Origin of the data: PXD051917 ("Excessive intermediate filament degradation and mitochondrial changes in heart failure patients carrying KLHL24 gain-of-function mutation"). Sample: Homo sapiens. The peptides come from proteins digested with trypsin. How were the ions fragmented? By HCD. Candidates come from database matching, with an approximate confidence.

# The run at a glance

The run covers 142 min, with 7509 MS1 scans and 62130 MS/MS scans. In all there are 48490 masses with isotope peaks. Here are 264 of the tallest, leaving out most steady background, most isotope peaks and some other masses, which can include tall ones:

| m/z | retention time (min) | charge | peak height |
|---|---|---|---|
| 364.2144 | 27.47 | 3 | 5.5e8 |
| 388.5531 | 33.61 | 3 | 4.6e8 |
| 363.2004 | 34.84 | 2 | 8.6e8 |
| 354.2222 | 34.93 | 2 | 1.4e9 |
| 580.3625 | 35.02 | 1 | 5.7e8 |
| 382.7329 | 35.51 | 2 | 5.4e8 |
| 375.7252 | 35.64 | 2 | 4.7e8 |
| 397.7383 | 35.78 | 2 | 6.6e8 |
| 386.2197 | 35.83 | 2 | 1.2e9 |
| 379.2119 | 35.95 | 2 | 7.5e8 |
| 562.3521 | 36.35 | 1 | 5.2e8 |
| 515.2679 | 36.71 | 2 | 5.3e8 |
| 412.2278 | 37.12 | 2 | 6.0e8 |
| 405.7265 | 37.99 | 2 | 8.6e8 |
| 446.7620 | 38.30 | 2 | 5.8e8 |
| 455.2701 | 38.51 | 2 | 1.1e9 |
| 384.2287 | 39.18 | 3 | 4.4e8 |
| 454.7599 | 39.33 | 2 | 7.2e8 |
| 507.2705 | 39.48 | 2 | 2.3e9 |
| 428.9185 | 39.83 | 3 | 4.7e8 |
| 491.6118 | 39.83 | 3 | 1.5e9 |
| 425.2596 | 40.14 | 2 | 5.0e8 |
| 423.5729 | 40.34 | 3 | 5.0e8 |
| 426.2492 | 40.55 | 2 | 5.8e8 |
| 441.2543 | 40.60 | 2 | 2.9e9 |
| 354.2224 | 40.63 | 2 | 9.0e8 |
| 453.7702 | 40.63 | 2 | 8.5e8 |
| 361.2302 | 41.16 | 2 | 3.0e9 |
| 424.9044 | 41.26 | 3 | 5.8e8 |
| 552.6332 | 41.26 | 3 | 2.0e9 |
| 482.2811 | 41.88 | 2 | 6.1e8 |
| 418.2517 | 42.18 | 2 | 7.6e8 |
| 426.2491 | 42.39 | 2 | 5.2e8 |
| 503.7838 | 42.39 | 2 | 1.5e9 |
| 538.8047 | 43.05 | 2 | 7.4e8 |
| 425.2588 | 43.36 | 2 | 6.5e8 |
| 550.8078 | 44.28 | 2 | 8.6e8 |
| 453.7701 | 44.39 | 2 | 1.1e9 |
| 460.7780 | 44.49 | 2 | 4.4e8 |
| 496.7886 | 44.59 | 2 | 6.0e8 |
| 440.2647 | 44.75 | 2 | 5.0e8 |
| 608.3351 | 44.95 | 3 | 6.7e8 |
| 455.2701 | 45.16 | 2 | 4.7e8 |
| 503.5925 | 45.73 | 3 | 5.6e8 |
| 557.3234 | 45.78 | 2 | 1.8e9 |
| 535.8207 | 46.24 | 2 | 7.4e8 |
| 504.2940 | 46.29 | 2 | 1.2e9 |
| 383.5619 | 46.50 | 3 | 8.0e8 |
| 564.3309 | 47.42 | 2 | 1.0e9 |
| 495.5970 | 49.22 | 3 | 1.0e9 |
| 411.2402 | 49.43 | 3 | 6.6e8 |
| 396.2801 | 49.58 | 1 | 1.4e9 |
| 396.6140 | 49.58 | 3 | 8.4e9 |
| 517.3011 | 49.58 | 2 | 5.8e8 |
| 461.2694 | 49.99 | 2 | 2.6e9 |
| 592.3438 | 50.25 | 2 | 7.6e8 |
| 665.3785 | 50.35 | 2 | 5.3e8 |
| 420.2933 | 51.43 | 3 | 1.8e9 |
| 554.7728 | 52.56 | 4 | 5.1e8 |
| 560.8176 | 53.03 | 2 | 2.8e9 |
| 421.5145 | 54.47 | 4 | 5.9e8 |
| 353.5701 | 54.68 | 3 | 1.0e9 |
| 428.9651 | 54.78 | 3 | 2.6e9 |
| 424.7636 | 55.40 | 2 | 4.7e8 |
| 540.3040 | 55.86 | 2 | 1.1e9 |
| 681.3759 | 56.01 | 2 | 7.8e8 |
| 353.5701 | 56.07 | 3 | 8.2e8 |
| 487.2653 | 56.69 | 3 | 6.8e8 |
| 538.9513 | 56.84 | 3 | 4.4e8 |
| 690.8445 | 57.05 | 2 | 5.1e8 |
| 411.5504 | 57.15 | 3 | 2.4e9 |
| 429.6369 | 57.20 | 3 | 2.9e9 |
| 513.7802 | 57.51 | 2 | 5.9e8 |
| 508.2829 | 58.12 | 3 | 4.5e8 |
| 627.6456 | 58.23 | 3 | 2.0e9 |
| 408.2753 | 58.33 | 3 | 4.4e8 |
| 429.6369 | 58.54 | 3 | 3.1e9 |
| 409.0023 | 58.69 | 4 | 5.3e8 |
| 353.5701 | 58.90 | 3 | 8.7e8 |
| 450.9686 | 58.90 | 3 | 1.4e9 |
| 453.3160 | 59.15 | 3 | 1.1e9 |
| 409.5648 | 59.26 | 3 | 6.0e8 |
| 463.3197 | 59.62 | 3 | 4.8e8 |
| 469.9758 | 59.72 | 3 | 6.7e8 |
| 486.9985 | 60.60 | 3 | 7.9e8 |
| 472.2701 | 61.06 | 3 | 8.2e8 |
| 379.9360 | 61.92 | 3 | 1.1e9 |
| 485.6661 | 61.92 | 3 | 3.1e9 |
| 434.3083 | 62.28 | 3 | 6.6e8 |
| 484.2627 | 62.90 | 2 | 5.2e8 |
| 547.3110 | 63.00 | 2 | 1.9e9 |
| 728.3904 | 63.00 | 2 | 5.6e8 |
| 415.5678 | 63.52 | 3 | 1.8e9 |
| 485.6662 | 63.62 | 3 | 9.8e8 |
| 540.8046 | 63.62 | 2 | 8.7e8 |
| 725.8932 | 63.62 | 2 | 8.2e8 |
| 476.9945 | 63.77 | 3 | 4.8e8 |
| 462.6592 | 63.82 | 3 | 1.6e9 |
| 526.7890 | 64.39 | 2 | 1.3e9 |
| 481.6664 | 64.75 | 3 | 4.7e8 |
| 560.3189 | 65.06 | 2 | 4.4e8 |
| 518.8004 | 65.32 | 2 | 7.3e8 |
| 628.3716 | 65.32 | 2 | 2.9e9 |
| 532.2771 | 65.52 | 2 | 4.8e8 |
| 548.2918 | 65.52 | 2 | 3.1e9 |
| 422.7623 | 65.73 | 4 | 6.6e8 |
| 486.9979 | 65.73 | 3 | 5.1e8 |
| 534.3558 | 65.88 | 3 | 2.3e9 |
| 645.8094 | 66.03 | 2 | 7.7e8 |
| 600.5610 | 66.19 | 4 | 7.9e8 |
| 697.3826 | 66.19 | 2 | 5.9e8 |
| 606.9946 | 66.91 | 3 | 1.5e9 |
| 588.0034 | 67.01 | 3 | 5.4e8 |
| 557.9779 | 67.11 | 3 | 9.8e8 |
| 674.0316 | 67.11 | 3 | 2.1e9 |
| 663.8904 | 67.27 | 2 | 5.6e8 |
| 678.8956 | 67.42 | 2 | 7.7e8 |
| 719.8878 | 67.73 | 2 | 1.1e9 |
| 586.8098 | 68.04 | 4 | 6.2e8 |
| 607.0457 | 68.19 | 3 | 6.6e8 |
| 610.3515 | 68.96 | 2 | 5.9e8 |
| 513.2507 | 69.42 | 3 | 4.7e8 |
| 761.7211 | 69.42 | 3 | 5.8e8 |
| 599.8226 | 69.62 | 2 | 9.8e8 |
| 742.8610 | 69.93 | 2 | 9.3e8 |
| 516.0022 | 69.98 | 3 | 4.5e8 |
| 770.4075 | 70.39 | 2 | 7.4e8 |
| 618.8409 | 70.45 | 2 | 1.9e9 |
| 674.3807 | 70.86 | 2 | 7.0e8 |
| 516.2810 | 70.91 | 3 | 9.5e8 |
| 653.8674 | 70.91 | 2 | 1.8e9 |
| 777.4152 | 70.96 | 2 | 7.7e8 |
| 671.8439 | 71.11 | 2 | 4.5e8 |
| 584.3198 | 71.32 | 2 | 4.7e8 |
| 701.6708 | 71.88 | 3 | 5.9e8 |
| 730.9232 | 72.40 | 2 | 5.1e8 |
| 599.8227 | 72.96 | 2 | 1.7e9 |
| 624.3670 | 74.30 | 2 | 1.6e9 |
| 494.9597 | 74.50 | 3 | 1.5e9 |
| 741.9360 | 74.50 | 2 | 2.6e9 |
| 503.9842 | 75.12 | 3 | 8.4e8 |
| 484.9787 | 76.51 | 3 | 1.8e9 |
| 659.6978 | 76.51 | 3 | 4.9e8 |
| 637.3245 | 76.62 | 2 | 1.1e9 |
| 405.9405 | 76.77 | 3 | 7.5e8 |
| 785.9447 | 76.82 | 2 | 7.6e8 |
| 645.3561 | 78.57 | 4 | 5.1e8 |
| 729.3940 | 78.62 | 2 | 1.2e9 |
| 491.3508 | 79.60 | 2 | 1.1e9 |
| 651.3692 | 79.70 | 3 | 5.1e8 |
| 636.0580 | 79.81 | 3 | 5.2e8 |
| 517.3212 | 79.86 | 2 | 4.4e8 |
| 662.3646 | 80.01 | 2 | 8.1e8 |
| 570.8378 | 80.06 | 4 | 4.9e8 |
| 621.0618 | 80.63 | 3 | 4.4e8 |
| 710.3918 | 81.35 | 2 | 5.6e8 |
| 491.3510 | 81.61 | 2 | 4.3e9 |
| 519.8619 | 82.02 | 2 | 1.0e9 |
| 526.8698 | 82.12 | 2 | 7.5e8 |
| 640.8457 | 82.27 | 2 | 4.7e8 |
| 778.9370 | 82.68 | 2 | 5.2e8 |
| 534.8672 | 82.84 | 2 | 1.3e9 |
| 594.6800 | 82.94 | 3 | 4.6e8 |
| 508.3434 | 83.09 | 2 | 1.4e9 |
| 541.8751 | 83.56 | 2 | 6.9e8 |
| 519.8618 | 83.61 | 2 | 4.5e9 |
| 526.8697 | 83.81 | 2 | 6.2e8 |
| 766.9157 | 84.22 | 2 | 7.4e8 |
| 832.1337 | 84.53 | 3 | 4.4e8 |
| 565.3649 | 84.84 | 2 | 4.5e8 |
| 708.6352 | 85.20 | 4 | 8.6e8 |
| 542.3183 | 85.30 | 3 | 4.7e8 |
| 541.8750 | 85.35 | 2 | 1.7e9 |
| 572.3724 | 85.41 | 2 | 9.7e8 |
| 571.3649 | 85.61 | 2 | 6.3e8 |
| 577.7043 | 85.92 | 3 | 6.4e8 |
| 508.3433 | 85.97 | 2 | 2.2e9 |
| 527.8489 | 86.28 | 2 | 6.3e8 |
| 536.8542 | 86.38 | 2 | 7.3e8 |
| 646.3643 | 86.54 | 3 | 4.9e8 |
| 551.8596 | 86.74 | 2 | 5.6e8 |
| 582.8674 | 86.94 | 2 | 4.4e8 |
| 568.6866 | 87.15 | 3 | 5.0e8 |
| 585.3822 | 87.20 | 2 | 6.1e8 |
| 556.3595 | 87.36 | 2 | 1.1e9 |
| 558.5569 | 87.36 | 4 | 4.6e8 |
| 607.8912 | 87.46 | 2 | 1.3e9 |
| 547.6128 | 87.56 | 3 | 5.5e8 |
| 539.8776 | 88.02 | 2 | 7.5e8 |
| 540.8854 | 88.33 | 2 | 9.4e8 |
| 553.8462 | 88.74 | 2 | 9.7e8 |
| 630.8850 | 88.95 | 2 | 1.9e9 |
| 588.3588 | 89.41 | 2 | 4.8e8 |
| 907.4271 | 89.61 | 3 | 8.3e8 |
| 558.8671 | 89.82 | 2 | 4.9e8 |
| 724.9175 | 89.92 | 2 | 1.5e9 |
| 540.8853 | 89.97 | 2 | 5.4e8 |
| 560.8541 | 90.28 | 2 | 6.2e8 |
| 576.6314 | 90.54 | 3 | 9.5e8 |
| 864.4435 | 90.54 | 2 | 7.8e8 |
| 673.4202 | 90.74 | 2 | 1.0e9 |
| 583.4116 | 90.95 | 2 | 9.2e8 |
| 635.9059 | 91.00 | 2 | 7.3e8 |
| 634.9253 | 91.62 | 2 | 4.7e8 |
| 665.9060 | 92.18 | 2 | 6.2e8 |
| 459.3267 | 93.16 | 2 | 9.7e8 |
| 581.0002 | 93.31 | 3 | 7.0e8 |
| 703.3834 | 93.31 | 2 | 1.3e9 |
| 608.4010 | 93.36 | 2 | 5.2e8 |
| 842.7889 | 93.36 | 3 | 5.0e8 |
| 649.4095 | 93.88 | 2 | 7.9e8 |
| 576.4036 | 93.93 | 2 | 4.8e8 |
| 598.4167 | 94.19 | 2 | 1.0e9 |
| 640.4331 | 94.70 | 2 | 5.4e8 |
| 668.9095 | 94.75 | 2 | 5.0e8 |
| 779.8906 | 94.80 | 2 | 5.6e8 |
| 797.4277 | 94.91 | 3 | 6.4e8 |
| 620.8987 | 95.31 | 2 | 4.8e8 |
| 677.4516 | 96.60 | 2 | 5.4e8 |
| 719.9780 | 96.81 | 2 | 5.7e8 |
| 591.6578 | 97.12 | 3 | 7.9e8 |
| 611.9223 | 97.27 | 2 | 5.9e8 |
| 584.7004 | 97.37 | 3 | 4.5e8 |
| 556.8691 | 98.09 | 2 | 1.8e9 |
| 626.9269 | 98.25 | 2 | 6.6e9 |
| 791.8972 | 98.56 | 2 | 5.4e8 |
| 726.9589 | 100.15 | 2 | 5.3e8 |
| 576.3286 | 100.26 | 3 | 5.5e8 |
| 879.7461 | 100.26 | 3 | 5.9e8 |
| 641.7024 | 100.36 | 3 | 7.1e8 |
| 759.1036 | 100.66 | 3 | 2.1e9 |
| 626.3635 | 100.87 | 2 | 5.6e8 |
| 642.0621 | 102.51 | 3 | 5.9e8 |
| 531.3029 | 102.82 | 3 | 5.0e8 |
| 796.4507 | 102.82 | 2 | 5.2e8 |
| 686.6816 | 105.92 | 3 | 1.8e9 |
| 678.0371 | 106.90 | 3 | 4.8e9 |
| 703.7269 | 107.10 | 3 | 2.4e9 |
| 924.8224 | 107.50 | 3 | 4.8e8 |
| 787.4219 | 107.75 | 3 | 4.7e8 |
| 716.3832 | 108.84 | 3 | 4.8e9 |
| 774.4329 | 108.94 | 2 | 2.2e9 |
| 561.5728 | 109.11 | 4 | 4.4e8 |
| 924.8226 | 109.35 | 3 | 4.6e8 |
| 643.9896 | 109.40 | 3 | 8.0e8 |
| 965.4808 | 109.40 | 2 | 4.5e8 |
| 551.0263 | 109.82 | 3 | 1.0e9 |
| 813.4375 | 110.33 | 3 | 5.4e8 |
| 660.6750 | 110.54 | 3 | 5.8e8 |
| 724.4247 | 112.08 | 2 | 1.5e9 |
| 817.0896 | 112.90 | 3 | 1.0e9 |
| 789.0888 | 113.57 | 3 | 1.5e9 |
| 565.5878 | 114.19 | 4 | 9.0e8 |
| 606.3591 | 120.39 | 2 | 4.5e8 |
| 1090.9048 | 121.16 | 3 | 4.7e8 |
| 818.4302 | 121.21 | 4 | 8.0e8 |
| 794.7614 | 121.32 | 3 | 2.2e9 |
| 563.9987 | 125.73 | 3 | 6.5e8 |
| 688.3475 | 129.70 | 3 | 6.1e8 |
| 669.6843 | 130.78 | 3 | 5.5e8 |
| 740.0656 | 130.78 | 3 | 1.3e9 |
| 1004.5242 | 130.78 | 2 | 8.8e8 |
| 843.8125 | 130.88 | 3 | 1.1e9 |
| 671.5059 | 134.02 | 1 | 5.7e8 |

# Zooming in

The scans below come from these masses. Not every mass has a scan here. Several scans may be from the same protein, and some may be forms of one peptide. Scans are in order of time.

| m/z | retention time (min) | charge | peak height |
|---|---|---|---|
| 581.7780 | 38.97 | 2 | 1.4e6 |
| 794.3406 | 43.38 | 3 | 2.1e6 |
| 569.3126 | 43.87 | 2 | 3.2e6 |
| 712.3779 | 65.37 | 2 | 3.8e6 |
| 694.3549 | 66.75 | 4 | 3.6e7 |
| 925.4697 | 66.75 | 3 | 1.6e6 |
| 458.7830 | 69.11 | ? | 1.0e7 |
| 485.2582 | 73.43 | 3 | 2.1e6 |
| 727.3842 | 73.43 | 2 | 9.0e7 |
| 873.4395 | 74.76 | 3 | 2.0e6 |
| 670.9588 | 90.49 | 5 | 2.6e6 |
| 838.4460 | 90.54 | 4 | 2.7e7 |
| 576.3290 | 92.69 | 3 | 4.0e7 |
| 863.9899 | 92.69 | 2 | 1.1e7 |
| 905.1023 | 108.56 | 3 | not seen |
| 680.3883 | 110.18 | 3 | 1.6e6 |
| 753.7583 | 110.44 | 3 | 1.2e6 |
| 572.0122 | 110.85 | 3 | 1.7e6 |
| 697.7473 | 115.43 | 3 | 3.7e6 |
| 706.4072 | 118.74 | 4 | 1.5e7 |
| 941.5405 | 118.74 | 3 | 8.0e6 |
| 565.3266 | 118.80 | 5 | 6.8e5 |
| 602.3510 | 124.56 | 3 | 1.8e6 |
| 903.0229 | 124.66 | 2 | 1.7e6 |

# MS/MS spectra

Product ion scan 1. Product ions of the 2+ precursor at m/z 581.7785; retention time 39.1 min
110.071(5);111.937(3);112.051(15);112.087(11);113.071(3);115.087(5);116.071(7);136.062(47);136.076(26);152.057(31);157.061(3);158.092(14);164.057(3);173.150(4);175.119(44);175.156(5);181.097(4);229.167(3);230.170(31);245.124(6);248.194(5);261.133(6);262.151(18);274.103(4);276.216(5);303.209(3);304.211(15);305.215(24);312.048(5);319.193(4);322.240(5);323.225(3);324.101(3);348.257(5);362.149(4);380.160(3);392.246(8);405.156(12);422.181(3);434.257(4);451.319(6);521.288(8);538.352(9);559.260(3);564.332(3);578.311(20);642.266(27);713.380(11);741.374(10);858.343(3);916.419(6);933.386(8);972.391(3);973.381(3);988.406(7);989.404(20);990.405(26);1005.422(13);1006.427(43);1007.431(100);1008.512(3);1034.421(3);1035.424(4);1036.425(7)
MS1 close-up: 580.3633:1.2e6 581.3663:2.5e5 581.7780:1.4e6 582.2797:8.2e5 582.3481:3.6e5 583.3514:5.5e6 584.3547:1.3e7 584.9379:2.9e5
Fragment ions: y1 +R (175.119), y2 +S (262.151), y3 +C[Carbamidomethyl] (422.181), y5 +GY (642.266), b1 +[TMTpro]-S (392.246), b2 +E (521.288), b3 +G (578.311), b4 +Y (741.374), y1-NH3 (158.092), y2-NH3 (245.124), y3-NH3 (405.156), a4 (713.380), immonium R-NH3 (112.087), immonium Y (136.076), cleaved tag (305.215)
Plausible peptides: {"[TMTpro]-SEGYC[Carbamidomethyl]SR": 0.99}
From: Spondin-1 (SPON1, Q9HCB6)

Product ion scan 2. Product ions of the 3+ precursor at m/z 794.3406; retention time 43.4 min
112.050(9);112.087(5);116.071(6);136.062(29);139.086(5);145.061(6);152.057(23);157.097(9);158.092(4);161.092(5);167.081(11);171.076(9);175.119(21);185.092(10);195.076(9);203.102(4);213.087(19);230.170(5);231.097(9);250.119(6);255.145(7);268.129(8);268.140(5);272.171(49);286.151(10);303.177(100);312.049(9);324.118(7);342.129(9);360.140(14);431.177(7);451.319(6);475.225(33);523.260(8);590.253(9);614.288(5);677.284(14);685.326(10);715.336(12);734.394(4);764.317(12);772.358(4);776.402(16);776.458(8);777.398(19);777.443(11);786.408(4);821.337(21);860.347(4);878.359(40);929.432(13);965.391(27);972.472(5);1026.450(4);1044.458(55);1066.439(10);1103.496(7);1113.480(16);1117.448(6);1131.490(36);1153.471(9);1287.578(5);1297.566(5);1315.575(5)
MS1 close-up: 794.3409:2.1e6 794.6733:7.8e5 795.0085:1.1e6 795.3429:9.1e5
Fragment ions: y1 +R (175.119), y2 +Q (303.177), y4 +GD (475.225), y5 +D (590.253), y6 +S (677.284), y7 +S (764.317), y8 +G (821.337), y9 +G (878.359), y10 +S (965.391), y11 +T (1066.439), y12 +S (1153.471), b2 +[Acetyl]-ST (231.097), b3 +E (360.140), b4 +A (431.177), b6 +QR (715.336), b8 +VD (929.432), b9 +D (1044.458), b10 +S (1131.490), b12 +PS (1315.575), y1-NH3 (158.092), y2-NH3 (286.151), y9-H2O (860.347), b2-H2O (213.087), b3-H2O (342.129), b9-H2O (1026.450), b10-H2O (1113.480), b12-H2O (1297.566), a2 (203.102), a10 (1103.496), a12 (1287.578), internal SG (145.061), internal SP-CO (157.097), internal SP-H2O (167.081), internal SP (185.092), immonium R-NH3 (112.087)
Plausible peptides: {"[Acetyl]-STEAQRVDDSPSTSGGSSDGDQR": 0.99}
From: Ubiquitin-conjugating enzyme E2 E2 (UBE2E2, Q96LR5)

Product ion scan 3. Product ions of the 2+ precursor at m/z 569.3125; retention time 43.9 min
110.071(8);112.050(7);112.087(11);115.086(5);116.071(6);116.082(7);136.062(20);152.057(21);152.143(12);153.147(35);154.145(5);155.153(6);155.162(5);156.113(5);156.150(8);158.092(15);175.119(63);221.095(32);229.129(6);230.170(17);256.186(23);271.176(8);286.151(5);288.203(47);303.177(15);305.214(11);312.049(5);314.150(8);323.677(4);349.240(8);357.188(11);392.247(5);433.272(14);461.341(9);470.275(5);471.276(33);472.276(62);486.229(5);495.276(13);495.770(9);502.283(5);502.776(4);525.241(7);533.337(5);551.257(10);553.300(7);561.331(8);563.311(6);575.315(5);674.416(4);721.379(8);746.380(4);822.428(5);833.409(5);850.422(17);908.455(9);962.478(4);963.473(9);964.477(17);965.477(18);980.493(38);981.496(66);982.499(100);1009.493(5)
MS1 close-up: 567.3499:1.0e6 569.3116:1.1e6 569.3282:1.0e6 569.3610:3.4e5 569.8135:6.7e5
Fragment ions: y1 +R (175.119), y2 +L (288.203), y5 +TGE (575.315), y7 +GN (746.380), b1 +[TMTpro]-S (392.247), b3 +GN (563.311), b5 +TG (721.379), b6 +E (850.422), y1-NH3 (158.092), y2-NH3 (271.176), a6 (822.428), immonium R-NH3 (112.087), cleaved tag (305.214)
Plausible peptides: {"[TMTpro]-SGNTGELR": 0.99}
From: Gamma-interferon-inducible protein 16 (IFI16, Q16666)

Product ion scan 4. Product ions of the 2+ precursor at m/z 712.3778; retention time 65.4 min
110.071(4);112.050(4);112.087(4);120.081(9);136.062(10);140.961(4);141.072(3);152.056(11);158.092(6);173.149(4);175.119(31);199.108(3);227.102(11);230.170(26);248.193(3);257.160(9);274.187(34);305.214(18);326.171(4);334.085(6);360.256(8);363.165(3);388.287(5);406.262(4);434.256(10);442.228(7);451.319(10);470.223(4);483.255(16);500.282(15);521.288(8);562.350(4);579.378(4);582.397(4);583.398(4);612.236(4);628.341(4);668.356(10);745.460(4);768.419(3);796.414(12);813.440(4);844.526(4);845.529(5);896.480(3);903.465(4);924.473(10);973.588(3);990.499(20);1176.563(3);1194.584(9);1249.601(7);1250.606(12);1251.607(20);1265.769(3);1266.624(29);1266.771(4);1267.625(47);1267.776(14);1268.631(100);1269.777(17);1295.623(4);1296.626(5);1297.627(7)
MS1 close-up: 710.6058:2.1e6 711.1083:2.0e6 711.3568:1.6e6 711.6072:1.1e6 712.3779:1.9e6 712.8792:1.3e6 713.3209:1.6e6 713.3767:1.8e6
Fragment ions: y1 +R (175.119), y2 +V (274.187), y4 +PE (500.282), y5 +Q (628.341), y7 +FQ (903.465), y8 +S (990.499), b1 +[TMTpro]-E (434.256), b2 +S (521.288), b3 +F (668.356), b4 +Q (796.414), b5 +Q (924.473), y1-NH3 (158.092), y2-NH3 (257.160), y4-NH3 (483.255), a1 (406.262), a4 (768.419), a5 (896.480), internal PEV (326.171), internal SFQ (363.165), immonium R-NH3 (112.087), immonium F (120.081), cleaved tag (305.214)
Plausible peptides: {"[TMTpro]-ESFQQPEVR": 0.99}
From: NAD-capped RNA hydrolase NUDT12 (NUDT12, Q9BQG2)

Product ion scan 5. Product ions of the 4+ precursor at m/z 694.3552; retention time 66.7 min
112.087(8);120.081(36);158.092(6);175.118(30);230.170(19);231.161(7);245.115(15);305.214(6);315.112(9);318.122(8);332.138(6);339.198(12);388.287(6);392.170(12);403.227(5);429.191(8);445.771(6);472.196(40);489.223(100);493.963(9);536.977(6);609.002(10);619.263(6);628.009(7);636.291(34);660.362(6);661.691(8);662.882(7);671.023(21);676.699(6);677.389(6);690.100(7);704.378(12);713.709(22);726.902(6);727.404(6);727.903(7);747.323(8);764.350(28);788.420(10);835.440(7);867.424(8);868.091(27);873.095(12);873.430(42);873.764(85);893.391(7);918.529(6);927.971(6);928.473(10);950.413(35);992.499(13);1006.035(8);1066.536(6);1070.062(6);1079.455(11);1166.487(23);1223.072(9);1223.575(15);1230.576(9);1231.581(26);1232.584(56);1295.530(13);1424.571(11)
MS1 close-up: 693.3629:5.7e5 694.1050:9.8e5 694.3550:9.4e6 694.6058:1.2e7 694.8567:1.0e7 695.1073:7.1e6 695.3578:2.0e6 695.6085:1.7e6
Fragment ions: y1 +R (175.118), y3 +GC[Carbamidomethyl] (392.170), y4 +P (489.223), y4^2 (245.115), y5 +F (636.291), y6 +Q (764.350), y7 +E (893.391), y8 +G (950.413), y9 +E (1079.455), y10 +S (1166.487), y11 +E (1295.530), y12 +E (1424.571), b1^2 +[TMTpro]-R (231.161), b3 +SE (677.389), b3^2 (339.198), b4^2 +Q (403.227), b5 +L (918.529), b7^3 +K[TMTpro]E (493.963), b8^3 +E (536.977), b10^3 +SE (609.002), b11^3 +G (628.009), b12^2 +E (1006.035), b12^3 (671.023), b13^2 +Q (1070.062), b13^3 (713.709), y1-NH3 (158.092), y2-NH3 (318.122), y4-NH3 (472.196), y5-NH3 (619.263), y6-NH3 (747.323), b3-NH3 (660.362), b4-NH3 (788.420), p-NH3^4 (690.100), internal PGC[Carbamidomethyl] (315.112), immonium R-NH3 (112.087), immonium F (120.081), cleaved tag (305.214)
Plausible peptides: {"[TMTpro]-RSEQLK[TMTpro]EESEGEQFPGC[Carbamidomethyl]R": 0.99}
From: Spondin-1 (SPON1, Q9HCB6)

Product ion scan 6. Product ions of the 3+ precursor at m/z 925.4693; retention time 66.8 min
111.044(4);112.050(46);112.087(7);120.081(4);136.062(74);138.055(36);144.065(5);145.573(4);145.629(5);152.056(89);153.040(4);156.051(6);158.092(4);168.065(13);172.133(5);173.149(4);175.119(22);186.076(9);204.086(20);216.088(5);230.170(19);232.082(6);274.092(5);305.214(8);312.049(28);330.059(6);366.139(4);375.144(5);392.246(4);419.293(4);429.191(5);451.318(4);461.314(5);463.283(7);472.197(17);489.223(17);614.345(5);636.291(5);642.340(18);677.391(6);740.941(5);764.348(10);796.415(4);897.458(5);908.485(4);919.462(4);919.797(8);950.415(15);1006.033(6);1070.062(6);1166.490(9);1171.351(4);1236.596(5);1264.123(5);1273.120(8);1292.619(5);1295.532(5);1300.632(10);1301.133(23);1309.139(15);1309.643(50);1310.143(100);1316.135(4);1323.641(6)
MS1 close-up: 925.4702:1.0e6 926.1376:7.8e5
Same neutral mass as scan 5, at another charge and at about the same time. The peaks in common include scan 5's b13^2, y1, y4, y5, y6, y8, y10 and y11.
Fragment ions: y1 +R (175.119), y4 +PGC[Carbamidomethyl] (489.223), y5 +F (636.291), y6 +Q (764.348), y8 +GE (950.415), y10 +SE (1166.490), y11 +E (1295.532), b1 +[TMTpro]-R (461.314), b3 +SE (677.391), b12^2 (1006.033), b13^2 +Q (1070.062), y1-NH3 (158.092), y3-NH3 (375.144), y4-NH3 (472.197), p-H2O^3 (919.462), p-NH3^3 (919.797), immonium R-NH3 (112.087), immonium F (120.081), cleaved tag (305.214)
Plausible peptides: {"[TMTpro]-RSEQLK[TMTpro]EESEGEQFPGC[Carbamidomethyl]R": 0.99}
From: Spondin-1 (SPON1, Q9HCB6)

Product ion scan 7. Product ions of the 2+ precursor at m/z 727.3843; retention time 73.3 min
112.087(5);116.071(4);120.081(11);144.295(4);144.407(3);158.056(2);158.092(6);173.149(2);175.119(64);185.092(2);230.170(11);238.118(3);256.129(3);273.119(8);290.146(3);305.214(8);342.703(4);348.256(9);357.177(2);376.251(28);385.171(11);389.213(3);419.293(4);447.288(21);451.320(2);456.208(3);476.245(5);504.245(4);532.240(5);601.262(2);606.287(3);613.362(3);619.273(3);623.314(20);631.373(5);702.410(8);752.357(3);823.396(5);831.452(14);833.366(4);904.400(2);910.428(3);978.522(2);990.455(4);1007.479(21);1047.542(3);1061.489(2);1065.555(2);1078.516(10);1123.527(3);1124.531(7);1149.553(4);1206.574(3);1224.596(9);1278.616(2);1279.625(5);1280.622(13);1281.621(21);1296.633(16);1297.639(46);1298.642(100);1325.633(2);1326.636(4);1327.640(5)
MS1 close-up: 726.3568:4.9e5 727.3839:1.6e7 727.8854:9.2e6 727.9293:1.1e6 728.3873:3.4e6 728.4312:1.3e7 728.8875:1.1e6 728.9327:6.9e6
Fragment ions: y1 +R (175.119), y2 +D (290.146), y3 +V (389.213), y4 +S (476.245), y5 +F (623.314), y6 +E (752.357), y7 +A (823.396), y8 +S (910.428), y9 +P (1007.479), y9^2 (504.245), y10 +A (1078.516), b1 +[TMTpro]-A (376.251), b2 +A (447.288), b4 +PS (631.373), b5 +A (702.410), b6 +E (831.452), b7 +F (978.522), b8 +S (1065.555), y1-NH3 (158.092), y2-NH3 (273.119), y5-NH3 (606.287), y9-NH3 (990.455), y10-NH3 (1061.489), b4-H2O (613.362), b8-H2O (1047.542), a1 (348.256), a2 (419.293), internal PS (185.092), internal APS-H2O (238.118), internal APS (256.129), internal PSAE (385.171), internal PSAEF (532.240), internal PSAEFS (619.273), immonium R-NH3 (112.087), immonium F (120.081), cleaved tag (305.214)
Plausible peptides: {"[TMTpro]-AAPSAEFSVDR": 0.99}
From: Spondin-1 (SPON1, Q9HCB6)

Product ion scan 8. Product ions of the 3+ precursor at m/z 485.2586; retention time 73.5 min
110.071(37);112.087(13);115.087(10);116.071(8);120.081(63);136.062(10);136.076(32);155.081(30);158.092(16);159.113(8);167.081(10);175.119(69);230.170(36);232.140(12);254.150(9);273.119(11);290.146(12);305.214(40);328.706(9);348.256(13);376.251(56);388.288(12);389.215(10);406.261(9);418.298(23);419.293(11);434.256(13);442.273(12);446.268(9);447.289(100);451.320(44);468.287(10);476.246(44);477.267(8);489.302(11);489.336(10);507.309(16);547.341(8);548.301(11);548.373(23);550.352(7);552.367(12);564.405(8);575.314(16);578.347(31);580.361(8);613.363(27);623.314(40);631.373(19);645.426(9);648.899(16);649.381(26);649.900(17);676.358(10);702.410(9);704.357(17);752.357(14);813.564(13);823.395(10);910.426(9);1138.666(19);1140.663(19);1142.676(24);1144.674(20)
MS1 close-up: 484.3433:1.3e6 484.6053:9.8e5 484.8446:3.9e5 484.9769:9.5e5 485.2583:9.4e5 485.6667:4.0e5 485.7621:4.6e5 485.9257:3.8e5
Same neutral mass as scan 7, at another charge and at about the same time. The peaks in common include scan 7's y1, y2, y3, y4, y5, y6, y7 and y8.
Fragment ions: y1 +R (175.119), y2 +D (290.146), y3 +V (389.215), y4 +S (476.246), y5 +F (623.314), y6 +E (752.357), y7 +A (823.395), y8 +S (910.426), b1 +[TMTpro]-A (376.251), b2 +A (447.289), b4 +PS (631.373), b5 +A (702.410), y1-NH3 (158.092), y2-NH3 (273.119), b4-H2O (613.363), a1 (348.256), a2 (419.293), immonium R-NH3 (112.087), immonium F (120.081), cleaved tag (305.214)
Plausible peptides: {"[TMTpro]-AAPSAEFSVDR": 0.99}
From: Spondin-1 (SPON1, Q9HCB6)

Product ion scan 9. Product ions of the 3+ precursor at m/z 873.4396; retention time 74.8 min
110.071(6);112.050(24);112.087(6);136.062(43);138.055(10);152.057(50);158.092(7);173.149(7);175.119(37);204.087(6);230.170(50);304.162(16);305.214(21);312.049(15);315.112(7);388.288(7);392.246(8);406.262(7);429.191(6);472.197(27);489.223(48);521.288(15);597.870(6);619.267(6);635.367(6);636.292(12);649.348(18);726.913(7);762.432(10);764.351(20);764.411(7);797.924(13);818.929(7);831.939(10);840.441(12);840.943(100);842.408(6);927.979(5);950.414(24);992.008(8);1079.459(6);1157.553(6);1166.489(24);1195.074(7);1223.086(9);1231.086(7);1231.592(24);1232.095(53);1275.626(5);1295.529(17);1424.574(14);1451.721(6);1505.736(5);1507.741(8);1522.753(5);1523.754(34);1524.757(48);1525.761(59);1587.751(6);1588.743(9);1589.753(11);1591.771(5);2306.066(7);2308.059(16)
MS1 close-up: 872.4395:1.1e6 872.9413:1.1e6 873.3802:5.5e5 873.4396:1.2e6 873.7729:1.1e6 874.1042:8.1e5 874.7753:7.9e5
Compared with scan 6, this peptide measures about 156.09 Da lighter. Recurring here: that scan's y1, y4, y5, y6, y8, y10 and y11. Moved by the same mass, divided by the ion's charge: scan 6's b3 to 521.288 (b2 here), b12^2 to 927.979 (b11^2 here), b13^2 to 992.008 (b12^2 here).
Fragment ions: y1 +R (175.119), y4 +PGC[Carbamidomethyl] (489.223), y5 +F (636.292), y6 +Q (764.351), y8 +GE (950.414), y9 +E (1079.459), y10 +S (1166.489), y11 +E (1295.529), y12 +E (1424.574), b1 +[TMTpro]-S (392.246), b2 +E (521.288), b3 +Q (649.348), b4 +L (762.432), b5^2 +K[TMTpro] (597.870), b7^2 +EE (726.913), b11^2 (927.979), b12^2 +Q (992.008), y1-NH3 (158.092), y4-NH3 (472.197), y5-NH3 (619.267), internal PGC[Carbamidomethyl] (315.112), immonium R-NH3 (112.087), cleaved tag (305.214)
Plausible peptides: {"[TMTpro]-SEQLK[TMTpro]EESEGEQFPGC[Carbamidomethyl]R": 0.99}
From: Spondin-1 (SPON1, Q9HCB6)

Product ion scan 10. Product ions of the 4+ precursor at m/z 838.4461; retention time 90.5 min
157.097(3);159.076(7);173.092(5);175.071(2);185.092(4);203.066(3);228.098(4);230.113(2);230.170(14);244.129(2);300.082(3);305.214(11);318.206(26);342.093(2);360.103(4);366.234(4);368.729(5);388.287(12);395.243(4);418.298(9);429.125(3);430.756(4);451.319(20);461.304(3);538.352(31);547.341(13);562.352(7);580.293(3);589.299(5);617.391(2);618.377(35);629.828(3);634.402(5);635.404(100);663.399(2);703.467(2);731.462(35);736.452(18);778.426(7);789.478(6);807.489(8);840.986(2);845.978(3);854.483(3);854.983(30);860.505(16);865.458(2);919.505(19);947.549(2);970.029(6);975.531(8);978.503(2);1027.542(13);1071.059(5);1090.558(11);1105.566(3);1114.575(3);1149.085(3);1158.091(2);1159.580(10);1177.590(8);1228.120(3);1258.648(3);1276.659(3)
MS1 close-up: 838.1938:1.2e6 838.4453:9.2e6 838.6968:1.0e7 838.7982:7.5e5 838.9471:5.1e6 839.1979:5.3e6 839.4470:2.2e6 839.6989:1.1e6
Fragment ions: y1 +K[TMTpro] (451.319), y2 +S (538.352), y3 +P (635.404), y3^2 (318.206), y4 +T (736.452), y4^2 (368.729), y5 +A (807.489), y23^3 (978.503), b1 +[TMTpro]-L (418.298), b2 +E (547.341), b3 +A (618.377), b4 +I (731.462), b5 +E (860.505), b6 +D (975.531), b7 +D (1090.558), b8 +S (1177.590), b9 +V (1276.659), b10^2 +K[TMTpro] (854.983), b11^2 +E (919.505), b12^2 +T (970.029), b13^2 +D (1027.542), b14^2 +S (1071.059), b15^2 +S (1114.575), b16^2 +S (1158.091), y3-H2O (617.391), y5-H2O (789.478), y5-H2O^2 (395.243), y7-H2O (947.549), b8-H2O (1159.580), b9-H2O (1258.648), b10-H2O^2 (845.978), b15-H2O^2 (1105.566), b16-H2O^2 (1149.085), b18-H2O^2 (1228.120), a4 (703.467), internal PS-CO (157.097), internal SA (159.076), internal AT (173.092), internal SS (175.071), internal PS (185.092), internal DS (203.066), internal ASA (230.113), internal AAT (244.129), internal EDD-H2O (342.093), internal EDD (360.103), internal K[TMTpro]E (562.352), internal K[TMTpro]ET (663.399), internal K[TMTpro]ETD (778.426), cleaved tag (305.214)
Plausible peptides: {"[TMTpro]-LEAIEDDSVK[TMTpro]ETDSSSASAATPSK[TMTpro]": 0.99}
From: Ubiquitin carboxyl-terminal hydrolase 14 (USP14, P54578)

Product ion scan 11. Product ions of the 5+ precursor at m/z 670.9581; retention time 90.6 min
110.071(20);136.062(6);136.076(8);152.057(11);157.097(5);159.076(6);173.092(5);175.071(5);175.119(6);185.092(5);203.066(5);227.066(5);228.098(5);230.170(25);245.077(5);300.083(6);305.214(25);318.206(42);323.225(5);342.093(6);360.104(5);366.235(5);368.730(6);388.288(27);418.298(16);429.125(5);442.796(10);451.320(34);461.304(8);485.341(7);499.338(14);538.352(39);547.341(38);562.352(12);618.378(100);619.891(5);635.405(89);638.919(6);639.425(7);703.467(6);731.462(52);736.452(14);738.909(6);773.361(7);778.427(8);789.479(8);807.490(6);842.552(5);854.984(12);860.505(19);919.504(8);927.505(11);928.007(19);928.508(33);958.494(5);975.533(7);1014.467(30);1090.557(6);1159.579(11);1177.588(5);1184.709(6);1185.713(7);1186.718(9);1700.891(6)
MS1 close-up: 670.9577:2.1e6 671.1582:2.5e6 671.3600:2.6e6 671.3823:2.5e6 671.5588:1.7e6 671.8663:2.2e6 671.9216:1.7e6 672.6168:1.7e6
Same neutral mass as scan 10, in a different charge state and at about the same time. The peaks in common include that scan's b11^2, y1, y2, y3, y3^2, y4, y4^2 and y5.
Fragment ions: y1 +K[TMTpro] (451.320), y2 +S (538.352), y3 +P (635.405), y3^2 (318.206), y4 +T (736.452), y4^2 (368.730), y5 +A (807.490), b1 +[TMTpro]-L (418.298), b2 +E (547.341), b3 +A (618.378), b4 +I (731.462), b5 +E (860.505), b6 +D (975.533), b7 +D (1090.557), b8 +S (1177.588), b10^2 +VK[TMTpro] (854.984), b11^2 +E (919.504), y5-H2O (789.479), b8-H2O (1159.579), a4 (703.467), internal PS-CO (157.097), internal SA (159.076), internal AT (173.092), internal SS (175.071), internal PS (185.092), internal DS (203.066), internal ED-H2O (227.066), internal ED (245.077), internal EDD-H2O (342.093), internal EDD (360.104), internal K[TMTpro]E (562.352), internal K[TMTpro]ETD (778.427), cleaved tag (305.214)
Plausible peptides: {"[TMTpro]-LEAIEDDSVK[TMTpro]ETDSSSASAATPSK[TMTpro]": 0.99}
From: Ubiquitin carboxyl-terminal hydrolase 14 (USP14, P54578)

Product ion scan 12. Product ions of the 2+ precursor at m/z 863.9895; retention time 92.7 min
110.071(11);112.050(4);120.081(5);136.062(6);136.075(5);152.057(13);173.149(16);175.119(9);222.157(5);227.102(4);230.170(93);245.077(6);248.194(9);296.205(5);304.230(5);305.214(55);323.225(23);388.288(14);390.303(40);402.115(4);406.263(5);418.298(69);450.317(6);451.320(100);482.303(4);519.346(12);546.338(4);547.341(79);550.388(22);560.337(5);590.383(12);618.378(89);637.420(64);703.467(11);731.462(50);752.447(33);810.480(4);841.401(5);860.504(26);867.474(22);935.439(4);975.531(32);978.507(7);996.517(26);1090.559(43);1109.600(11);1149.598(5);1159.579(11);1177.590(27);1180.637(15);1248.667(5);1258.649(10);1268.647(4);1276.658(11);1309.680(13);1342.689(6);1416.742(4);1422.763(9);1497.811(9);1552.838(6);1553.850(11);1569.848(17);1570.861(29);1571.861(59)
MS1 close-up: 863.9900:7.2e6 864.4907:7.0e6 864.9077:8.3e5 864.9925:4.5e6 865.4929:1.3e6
Relative to scan 11, this peptide measures about 1623.79 Da lighter. Shared peaks include scan 11's b2, b3, b4, b5, b6, b7, b8 and y1.
Fragment ions: y1 +K[TMTpro] (451.320), y2 +V (550.388), y3 +S (637.420), y4 +D (752.447), y5 +D (867.474), y6 +E (996.517), y7 +I (1109.600), y8 +A (1180.637), y9 +E (1309.680), b1 +[TMTpro]-L (418.298), b2 +E (547.341), b3 +A (618.378), b4 +I (731.462), b5 +E (860.504), b6 +D (975.531), b7 +D (1090.559), b8 +S (1177.590), b9 +V (1276.658), y6-H2O (978.507), b8-H2O (1159.579), b9-H2O (1258.649), a1 (390.303), a2 (519.346), a3 (590.383), a4 (703.467), a8 (1149.598), a9 (1248.667), internal ED (245.077), cleaved tag (305.214)
Plausible peptides: {"[TMTpro]-LEAIEDDSVK[TMTpro]": 0.99}
From: Ubiquitin carboxyl-terminal hydrolase 14 (USP14, P54578)

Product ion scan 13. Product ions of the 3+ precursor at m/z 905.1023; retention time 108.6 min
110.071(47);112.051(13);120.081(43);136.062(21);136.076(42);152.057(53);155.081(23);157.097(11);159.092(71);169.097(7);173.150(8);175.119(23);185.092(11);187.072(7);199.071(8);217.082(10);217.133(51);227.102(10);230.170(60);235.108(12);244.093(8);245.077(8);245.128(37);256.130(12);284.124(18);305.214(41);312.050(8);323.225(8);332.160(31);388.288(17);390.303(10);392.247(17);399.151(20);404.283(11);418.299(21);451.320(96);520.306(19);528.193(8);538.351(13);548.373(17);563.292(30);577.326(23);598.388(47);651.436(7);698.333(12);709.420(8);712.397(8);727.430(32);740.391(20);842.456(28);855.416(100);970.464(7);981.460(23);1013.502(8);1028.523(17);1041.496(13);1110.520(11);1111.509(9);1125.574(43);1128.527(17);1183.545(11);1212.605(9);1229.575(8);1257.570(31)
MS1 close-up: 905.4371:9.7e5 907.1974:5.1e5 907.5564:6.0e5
Fragment ions: y1 +K[TMTpro] (451.320), y2 +F (598.388), y3 +E (727.430), y4 +D (842.456), y6 +GE (1028.523), y7 +P (1125.574), y7^2 (563.292), y8 +S (1212.605), b1 +[TMTpro]-S (392.247), b2 +Q (520.306), b3 +G (577.326), b4 +Y (740.391), b5 +D (855.416), b6 +W (1041.496), b7 +S (1128.527), b8 +E (1257.570), y3-H2O (709.420), b7-H2O (1110.520), b7-NH3 (1111.509), a4 (712.397), a6 (1013.502), a8 (1229.575), internal PG (155.081), internal SP-CO (157.097), internal SP (185.092), internal GE (187.072), internal SE-H2O (199.071), internal SE (217.082), internal PF-CO (217.133), internal EP (227.102), internal FS (235.108), internal ED (245.077), internal PF (245.128), internal PGE (284.124), internal PFS (332.160), internal PGED (399.151), internal PGEDE (528.193), immonium F (120.081), immonium Y (136.076), immonium W (159.092), cleaved tag (305.214)
Plausible peptides: {"[TMTpro]-SQGYDWSEPFSPGEDEFK[TMTpro]": 0.99}
From: Dipeptidyl peptidase 9 (DPP9, Q86TI2)

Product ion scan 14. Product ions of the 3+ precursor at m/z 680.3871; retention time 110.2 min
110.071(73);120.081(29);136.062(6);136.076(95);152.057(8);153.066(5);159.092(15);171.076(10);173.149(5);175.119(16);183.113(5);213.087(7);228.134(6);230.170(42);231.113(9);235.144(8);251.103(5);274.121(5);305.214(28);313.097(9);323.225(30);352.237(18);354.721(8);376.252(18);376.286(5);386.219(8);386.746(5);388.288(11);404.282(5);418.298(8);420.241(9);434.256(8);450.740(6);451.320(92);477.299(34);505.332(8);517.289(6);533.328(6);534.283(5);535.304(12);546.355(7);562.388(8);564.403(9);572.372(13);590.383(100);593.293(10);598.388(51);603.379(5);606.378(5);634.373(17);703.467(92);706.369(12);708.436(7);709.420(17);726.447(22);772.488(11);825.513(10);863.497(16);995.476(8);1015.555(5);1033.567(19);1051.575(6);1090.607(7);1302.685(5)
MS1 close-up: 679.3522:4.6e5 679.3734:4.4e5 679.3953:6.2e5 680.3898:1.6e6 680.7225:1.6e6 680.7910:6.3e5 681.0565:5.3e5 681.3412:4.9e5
Fragment ions: y1 +K[TMTpro] (451.320), y2 +F (598.388), y3 +Q (726.447), y4 +V (825.513), b1 +[TMTpro]-A (376.252), b2 +T (477.299), b3 +I (590.383), b4 +L (703.467), b5 +C[Carbamidomethyl] (863.497), b7 +TS (1051.575), y3-H2O (708.436), y3-NH3 (709.420), b3-H2O (572.372), b7-H2O (1033.567), a3 (562.388), internal VQ (228.134), internal SY (251.103), internal LC[Carbamidomethyl] (274.121), immonium F (120.081), immonium Y (136.076), cleaved tag (305.214)
Plausible peptides: {"[TMTpro]-ATILC[Carbamidomethyl]TSYVQFK[TMTpro]": 0.99}
From: Replication protein A 14 kDa subunit (RPA3, P35244)

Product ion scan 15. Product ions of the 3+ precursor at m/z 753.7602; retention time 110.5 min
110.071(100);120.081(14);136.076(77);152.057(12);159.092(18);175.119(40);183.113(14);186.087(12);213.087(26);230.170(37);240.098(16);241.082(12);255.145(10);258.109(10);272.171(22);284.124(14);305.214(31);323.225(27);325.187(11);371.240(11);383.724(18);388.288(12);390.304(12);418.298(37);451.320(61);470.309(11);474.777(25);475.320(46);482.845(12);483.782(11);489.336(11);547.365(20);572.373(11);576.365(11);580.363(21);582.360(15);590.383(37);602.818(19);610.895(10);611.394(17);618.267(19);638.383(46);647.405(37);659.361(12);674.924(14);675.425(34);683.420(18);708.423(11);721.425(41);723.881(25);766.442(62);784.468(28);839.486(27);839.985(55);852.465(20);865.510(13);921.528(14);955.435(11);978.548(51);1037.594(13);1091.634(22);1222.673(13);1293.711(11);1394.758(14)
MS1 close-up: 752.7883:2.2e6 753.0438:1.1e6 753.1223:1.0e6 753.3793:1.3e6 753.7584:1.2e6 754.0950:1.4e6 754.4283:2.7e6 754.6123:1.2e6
Fragment ions: y1 +R (175.119), y2 +P (272.171), y3 +V (371.240), y4 +V (470.309), y6 +NV (683.420), y7 +T (784.468), y8 +H (921.528), y9 +G (978.548), y10 +I (1091.634), y11 +M (1222.673), y12 +A (1293.711), y13 +T (1394.758), b1 +[TMTpro]-I (418.298), b2 +G (475.320), b3 +Y (638.383), b4 +Q (766.442), b5 +V (865.510), b7 +TA (1037.594), y2-NH3 (255.145), a1 (390.304), immonium H (110.071), immonium Y (136.076), cleaved tag (305.214)
Plausible peptides: {"[TMTpro]-IGYQVTAMIGHTNVVVPR": 0.99}
From: Activity-dependent neuroprotector homeobox protein (ADNP, Q9H2P0)

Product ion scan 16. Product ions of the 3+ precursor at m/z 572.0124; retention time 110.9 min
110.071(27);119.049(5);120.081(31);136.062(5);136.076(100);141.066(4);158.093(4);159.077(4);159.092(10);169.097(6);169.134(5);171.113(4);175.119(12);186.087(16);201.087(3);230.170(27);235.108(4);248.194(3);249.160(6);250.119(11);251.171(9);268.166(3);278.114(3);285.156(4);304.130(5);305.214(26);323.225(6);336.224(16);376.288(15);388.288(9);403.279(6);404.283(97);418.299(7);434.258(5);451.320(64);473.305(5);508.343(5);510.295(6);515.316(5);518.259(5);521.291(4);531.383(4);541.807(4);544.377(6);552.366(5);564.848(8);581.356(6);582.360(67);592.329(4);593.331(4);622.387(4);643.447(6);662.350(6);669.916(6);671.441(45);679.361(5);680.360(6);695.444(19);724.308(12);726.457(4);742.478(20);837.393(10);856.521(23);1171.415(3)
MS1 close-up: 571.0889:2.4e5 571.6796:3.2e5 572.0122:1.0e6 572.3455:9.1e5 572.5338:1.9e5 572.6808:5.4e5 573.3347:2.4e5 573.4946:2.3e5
Fragment ions: y1 +K[TMTpro] (451.320), y2 +M (582.360), y3 +I (695.444), b1 +[TMTpro]-V (404.283), b4 +PAV (671.441), b5 +A (742.478), b6 +N (856.521), a1 (376.288), a3 (544.377), a4 (643.447), internal AN-CO (158.093), internal PA (169.097), internal AV (171.113), internal AN (186.087), internal NY-CO (250.119), internal PAV (268.166), internal NY (278.114), internal VAN (285.156), immonium Y (136.076), cleaved tag (305.214)
Plausible peptides: {"[TMTpro]-VPAVANYIMK[TMTpro]": 0.99}
From: Activity-dependent neuroprotector homeobox protein (ADNP, Q9H2P0)

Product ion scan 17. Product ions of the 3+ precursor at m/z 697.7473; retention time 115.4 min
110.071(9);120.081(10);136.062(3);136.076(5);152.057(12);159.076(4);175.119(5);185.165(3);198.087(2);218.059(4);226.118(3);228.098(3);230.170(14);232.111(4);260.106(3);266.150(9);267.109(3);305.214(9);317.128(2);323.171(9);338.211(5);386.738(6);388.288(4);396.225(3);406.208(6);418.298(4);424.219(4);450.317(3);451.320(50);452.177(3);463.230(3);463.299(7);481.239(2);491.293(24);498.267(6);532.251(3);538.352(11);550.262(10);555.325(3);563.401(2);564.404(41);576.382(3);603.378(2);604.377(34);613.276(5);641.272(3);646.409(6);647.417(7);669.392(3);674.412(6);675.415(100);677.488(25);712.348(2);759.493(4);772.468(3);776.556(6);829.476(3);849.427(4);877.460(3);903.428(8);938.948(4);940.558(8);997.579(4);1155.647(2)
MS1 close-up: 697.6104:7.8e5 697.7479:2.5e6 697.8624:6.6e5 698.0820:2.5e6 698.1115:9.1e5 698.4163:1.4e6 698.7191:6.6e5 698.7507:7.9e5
Fragment ions: y1 +K[TMTpro] (451.320), y2 +L (564.404), y3 +I (677.488), y4 +V (776.556), b1 +[TMTpro]-W (491.293), b2 +I (604.377), b3 +A (675.415), b4 +P (772.468), b6 +PA (940.558), b7 +G (997.579), b9 +TG (1155.647), a1 (463.299), a2 (576.382), a3 (647.417), internal GT (159.076), internal GC[Carbamidomethyl] (218.059), internal PAG (226.118), internal C[Carbamidomethyl]V-CO (232.111), internal C[Carbamidomethyl]V (260.106), internal APP (266.150), internal GC[Carbamidomethyl]V (317.128), internal PPAG (323.171), internal PPAGT (424.219), internal PPAGTG (481.239), cleaved tag (305.214)
Plausible peptides: {"[TMTpro]-WIAPPAGTGC[Carbamidomethyl]VILK[TMTpro]": 0.99}
From: Spondin-1 (SPON1, Q9HCB6)

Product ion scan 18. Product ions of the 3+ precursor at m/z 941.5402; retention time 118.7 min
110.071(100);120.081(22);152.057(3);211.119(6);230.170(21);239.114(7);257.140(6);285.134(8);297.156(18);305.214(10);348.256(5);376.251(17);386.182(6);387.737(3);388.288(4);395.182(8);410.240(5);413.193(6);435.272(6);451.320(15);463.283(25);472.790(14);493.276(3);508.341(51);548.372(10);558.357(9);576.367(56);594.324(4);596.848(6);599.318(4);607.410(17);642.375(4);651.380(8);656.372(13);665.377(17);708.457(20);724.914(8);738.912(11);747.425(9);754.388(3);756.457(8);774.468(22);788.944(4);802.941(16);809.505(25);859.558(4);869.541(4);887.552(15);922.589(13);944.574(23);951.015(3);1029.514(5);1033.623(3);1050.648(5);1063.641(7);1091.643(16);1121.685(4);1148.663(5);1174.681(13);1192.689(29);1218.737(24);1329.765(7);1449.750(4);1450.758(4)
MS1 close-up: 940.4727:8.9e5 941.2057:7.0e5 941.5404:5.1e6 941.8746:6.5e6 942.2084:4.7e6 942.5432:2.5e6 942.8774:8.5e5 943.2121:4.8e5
Fragment ions: y1 +K[TMTpro] (451.320), y2 +G (508.341), y3 +V (607.410), y4 +T (708.457), y5 +T (809.505), y6 +L (922.589), y7 +Q (1050.648), y8 +A (1121.685), y9 +P (1218.737), b1 +[TMTpro]-A (376.251), b2 +S (463.283), b3 +L (576.367), b5 +PT (774.468), b6 +L (887.552), b7 +G (944.574), b8 +F (1091.643), b9 +T (1192.689), b10^2 +H (665.377), b11^2 +F (738.912), b12^2 +Q (802.941), b15^2 +PAQ (951.015), y7-NH3 (1033.623), b3-H2O (558.357), b5-H2O (756.457), b6-H2O (869.541), b9-H2O (1174.681), b10-H2O^2 (656.372), a1 (348.256), a3 (548.372), a6 (859.558), a8 (1063.641), internal TH-CO (211.119), internal TH (239.114), internal HF-CO (257.140), internal HF (285.134), internal QPA (297.156), internal FTH (386.182), internal PAQL (410.240), internal HFQ (413.193), immonium H (110.071), immonium F (120.081), cleaved tag (305.214)
Plausible peptides: {"[TMTpro]-ASLPTLGFTHFQPAQLTTVGK[TMTpro]": 0.99}
From: Adenylosuccinate lyase (ADSL, P30566)

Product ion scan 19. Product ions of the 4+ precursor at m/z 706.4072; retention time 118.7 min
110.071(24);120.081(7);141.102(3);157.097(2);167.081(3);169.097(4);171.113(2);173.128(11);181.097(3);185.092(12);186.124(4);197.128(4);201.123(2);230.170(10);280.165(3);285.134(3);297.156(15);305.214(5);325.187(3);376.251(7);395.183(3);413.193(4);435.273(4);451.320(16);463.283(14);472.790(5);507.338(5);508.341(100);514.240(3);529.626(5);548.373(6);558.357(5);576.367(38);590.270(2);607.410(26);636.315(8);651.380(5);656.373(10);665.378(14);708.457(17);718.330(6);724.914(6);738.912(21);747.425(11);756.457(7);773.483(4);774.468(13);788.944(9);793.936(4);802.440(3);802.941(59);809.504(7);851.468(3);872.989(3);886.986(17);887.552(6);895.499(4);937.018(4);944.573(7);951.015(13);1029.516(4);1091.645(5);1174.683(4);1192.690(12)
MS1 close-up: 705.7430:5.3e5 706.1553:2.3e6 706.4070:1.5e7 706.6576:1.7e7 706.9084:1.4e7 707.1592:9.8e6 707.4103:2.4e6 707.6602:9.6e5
The same neutral mass as scan 18, at another charge and at about the same time. Shared peaks include scan 18's b11^2, b12^2, b15^2, y1, y2, y3, y4 and y5.
Fragment ions: y1 +K[TMTpro] (451.320), y2 +G (508.341), y3 +V (607.410), y4 +T (708.457), y5 +T (809.504), b1 +[TMTpro]-A (376.251), b2 +S (463.283), b3 +L (576.367), b5 +PT (774.468), b6 +L (887.552), b7 +G (944.573), b8 +F (1091.645), b9 +T (1192.690), b10^2 +H (665.378), b11^2 +F (738.912), b12^2 +Q (802.941), b13^2 +P (851.468), b14^2 +A (886.986), b15^2 +Q (951.015), b3-H2O (558.357), b5-H2O (756.457), b9-H2O (1174.683), b10-H2O^2 (656.373), b12-H2O^2 (793.936), a3 (548.373), internal PA-CO (141.102), internal VG (157.097), internal PA (169.097), internal LG (171.113), internal SL-CO (173.128), internal SL (201.123), internal HF (285.134), internal QPA (297.156), internal HFQ (413.193), internal THFQ (514.240), immonium H (110.071), immonium F (120.081), cleaved tag (305.214)
Plausible peptides: {"[TMTpro]-ASLPTLGFTHFQPAQLTTVGK[TMTpro]": 0.99}
From: Adenylosuccinate lyase (ADSL, P30566)

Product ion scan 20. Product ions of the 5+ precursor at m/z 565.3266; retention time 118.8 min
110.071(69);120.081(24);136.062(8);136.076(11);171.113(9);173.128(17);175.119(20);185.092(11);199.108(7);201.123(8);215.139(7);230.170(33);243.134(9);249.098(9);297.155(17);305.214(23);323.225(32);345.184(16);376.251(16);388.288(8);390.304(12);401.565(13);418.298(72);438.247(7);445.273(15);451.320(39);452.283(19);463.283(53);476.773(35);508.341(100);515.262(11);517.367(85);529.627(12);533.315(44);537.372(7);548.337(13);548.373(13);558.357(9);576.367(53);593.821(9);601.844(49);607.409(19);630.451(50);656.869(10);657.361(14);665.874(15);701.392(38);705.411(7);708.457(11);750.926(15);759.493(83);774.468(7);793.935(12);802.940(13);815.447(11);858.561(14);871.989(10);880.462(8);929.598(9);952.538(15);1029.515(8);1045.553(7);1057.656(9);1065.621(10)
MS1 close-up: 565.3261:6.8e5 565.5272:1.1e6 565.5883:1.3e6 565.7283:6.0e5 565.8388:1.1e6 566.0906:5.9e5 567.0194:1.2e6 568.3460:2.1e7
Same neutral mass as scan 18, at another charge and at about the same time. The peaks in common include scan 18's b2, b3, b5, b12^2, y1, y2, y3 and y4.
Fragment ions: y1 +K[TMTpro] (451.320), y2 +G (508.341), y3 +V (607.409), y4 +T (708.457), b1 +[TMTpro]-A (376.251), b2 +S (463.283), b3 +L (576.367), b5 +PT (774.468), b12^2 (802.940), b2-H2O (445.273), b3-H2O (558.357), b12-H2O^2 (793.935), a3 (548.373), internal QPA (297.155), immonium H (110.071), immonium F (120.081), cleaved tag (305.214)
Plausible peptides: {"[TMTpro]-ASLPTLGFTHFQPAQLTTVGK[TMTpro]": 0.90}
From: Adenylosuccinate lyase (ADSL, P30566)

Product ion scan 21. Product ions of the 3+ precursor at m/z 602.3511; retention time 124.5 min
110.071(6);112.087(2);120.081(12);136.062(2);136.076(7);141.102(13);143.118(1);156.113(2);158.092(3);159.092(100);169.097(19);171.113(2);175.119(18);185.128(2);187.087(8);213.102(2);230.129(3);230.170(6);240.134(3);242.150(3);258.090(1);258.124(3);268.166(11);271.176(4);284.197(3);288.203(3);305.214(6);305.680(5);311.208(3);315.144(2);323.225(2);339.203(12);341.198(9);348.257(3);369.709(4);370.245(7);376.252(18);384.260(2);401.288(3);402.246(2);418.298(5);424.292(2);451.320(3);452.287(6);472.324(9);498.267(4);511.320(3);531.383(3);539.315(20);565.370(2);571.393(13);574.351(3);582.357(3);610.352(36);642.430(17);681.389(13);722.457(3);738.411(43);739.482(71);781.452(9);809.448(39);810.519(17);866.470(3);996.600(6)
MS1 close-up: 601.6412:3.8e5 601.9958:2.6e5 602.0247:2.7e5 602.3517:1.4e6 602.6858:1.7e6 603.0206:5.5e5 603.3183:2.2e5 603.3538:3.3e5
Fragment ions: y1 +R (175.119), y2 +L (288.203), y3 +L (401.288), y4 +A (472.324), y5 +V (571.393), y6 +A (642.430), y7 +P (739.482), y7^2 (370.245), y8 +A (810.519), y9 +W (996.600), b1 +[TMTpro]-A (376.252), b2 +Y (539.315), b3 +A (610.352), b4 +A (681.389), b5 +G (738.411), b6 +A (809.448), y1-NH3 (158.092), y2-NH3 (271.176), y3-NH3 (384.260), y7-NH3 (722.457), a1 (348.257), a2 (511.320), a3 (582.357), a6 (781.452), internal AP-CO (141.102), internal AV-CO (143.118), internal AP (169.097), internal AV (171.113), internal AL (185.128), internal AW-CO (230.129), internal APA (240.134), internal AVA (242.150), internal AW (258.124), internal PAV (268.166), internal VAL (284.197), internal GAW (315.144), internal APAV (339.203), internal PAVAL (452.287), internal PAVALL (565.370), immonium R-NH3 (112.087), immonium Y (136.076), immonium W (159.092), cleaved tag (305.214)
Plausible peptides: {"[TMTpro]-AYAAGAWAPAVALLR": 0.99}
From: Prolyl 3-hydroxylase 3 (P3H3, Q8IVL6)

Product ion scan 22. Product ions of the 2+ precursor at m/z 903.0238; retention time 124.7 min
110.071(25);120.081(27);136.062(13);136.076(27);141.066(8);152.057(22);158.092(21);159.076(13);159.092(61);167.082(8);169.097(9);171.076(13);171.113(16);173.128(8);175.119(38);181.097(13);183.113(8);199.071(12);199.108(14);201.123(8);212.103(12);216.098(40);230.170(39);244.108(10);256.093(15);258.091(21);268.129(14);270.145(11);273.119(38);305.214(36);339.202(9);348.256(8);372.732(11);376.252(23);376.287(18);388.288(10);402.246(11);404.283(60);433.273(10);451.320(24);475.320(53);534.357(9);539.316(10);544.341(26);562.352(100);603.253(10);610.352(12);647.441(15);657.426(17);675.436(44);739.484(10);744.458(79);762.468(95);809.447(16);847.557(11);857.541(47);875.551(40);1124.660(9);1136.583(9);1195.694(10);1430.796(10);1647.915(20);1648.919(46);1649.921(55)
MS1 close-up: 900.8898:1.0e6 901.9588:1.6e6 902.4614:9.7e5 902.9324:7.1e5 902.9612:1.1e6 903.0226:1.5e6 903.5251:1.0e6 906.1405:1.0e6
Same neutral mass as scan 21, at another charge and at about the same time. Shared peaks include that scan's b1, b2, b3, b6, y1 and y7.
Fragment ions: y1 +R (175.119), y7 (739.484), y11 (1124.660), y12 +A (1195.694), b1 +[TMTpro]-A (376.252), b2 +Y (539.316), b3 +A (610.352), b6 +AGA (809.447), y1-NH3 (158.092), a1 (348.256), immonium Y (136.076), immonium W (159.092), cleaved tag (305.214)
Plausible peptides: {"[TMTpro]-AYAAGAWAPAVALLR": 0.99}
From: Prolyl 3-hydroxylase 3 (P3H3, Q8IVL6)

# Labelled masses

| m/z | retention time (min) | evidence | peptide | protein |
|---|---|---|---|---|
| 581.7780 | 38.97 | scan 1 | [TMTpro]-SEGYC[Carbamidomethyl]SR | SPON1 |
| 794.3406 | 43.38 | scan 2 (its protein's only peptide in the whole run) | [Acetyl]-STEAQRVDDSPSTSGGSSDGDQR | UBE2E2 (rests on one peptide) |
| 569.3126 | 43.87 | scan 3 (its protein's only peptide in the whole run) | [TMTpro]-SGNTGELR | IFI16 (rests on one peptide) |
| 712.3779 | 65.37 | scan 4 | [TMTpro]-ESFQQPEVR | NUDT12 |
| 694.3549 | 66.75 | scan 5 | [TMTpro]-RSEQLK[TMTpro]EESEGEQFPGC[Carbamidomethyl]R | SPON1 |
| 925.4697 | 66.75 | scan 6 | [TMTpro]-RSEQLK[TMTpro]EESEGEQFPGC[Carbamidomethyl]R | SPON1 |
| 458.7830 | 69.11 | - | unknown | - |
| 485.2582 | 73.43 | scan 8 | [TMTpro]-AAPSAEFSVDR | SPON1 |
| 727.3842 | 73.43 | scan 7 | [TMTpro]-AAPSAEFSVDR | SPON1 |
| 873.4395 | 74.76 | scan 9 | [TMTpro]-SEQLK[TMTpro]EESEGEQFPGC[Carbamidomethyl]R | SPON1 |
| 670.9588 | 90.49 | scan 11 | [TMTpro]-LEAIEDDSVK[TMTpro]ETDSSSASAATPSK[TMTpro] | USP14 |
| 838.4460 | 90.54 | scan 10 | [TMTpro]-LEAIEDDSVK[TMTpro]ETDSSSASAATPSK[TMTpro] | USP14 |
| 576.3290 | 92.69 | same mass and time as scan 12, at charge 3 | [TMTpro]-LEAIEDDSVK[TMTpro] | USP14 |
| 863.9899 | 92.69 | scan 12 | [TMTpro]-LEAIEDDSVK[TMTpro] | USP14 |
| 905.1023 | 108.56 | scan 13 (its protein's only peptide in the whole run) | [TMTpro]-SQGYDWSEPFSPGEDEFK[TMTpro] | DPP9 (rests on one peptide) |
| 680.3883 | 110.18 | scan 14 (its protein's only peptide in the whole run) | [TMTpro]-ATILC[Carbamidomethyl]TSYVQFK[TMTpro] | RPA3 (rests on one peptide) |
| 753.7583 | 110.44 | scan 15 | [TMTpro]-IGYQVTAMIGHTNVVVPR | ADNP |
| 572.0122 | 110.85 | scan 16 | [TMTpro]-VPAVANYIMK[TMTpro] | ADNP |
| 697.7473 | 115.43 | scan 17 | [TMTpro]-WIAPPAGTGC[Carbamidomethyl]VILK[TMTpro] | SPON1 |
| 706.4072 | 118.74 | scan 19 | [TMTpro]-ASLPTLGFTHFQPAQLTTVGK[TMTpro] | ADSL |
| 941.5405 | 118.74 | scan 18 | [TMTpro]-ASLPTLGFTHFQPAQLTTVGK[TMTpro] | ADSL |
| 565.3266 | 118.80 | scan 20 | [TMTpro]-ASLPTLGFTHFQPAQLTTVGK[TMTpro] | ADSL |
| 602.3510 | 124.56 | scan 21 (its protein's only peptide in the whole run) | [TMTpro]-AYAAGAWAPAVALLR | P3H3 (rests on one peptide) |
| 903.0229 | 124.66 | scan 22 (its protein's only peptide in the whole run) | [TMTpro]-AYAAGAWAPAVALLR | P3H3 (rests on one peptide) |

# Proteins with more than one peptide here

- Scans 1, 5, 6, 7, 8, 9 and 17: 5 peptides of Spondin-1 (SPON1, Q9HCB6). These scans cover residues 40-46, 147-160, 299-309 and 739-756 of its 807 residues.
- Scans 10, 11 and 12: 2 peptides of Ubiquitin carboxyl-terminal hydrolase 14 (USP14, P54578). These scans cover residues 215-238 of its 494 residues.
- Scans 15 and 16: 2 peptides of Activity-dependent neuroprotector homeobox protein (ADNP, Q9H2P0). These scans cover residues 247-264 and 474-483 of its 1102 residues.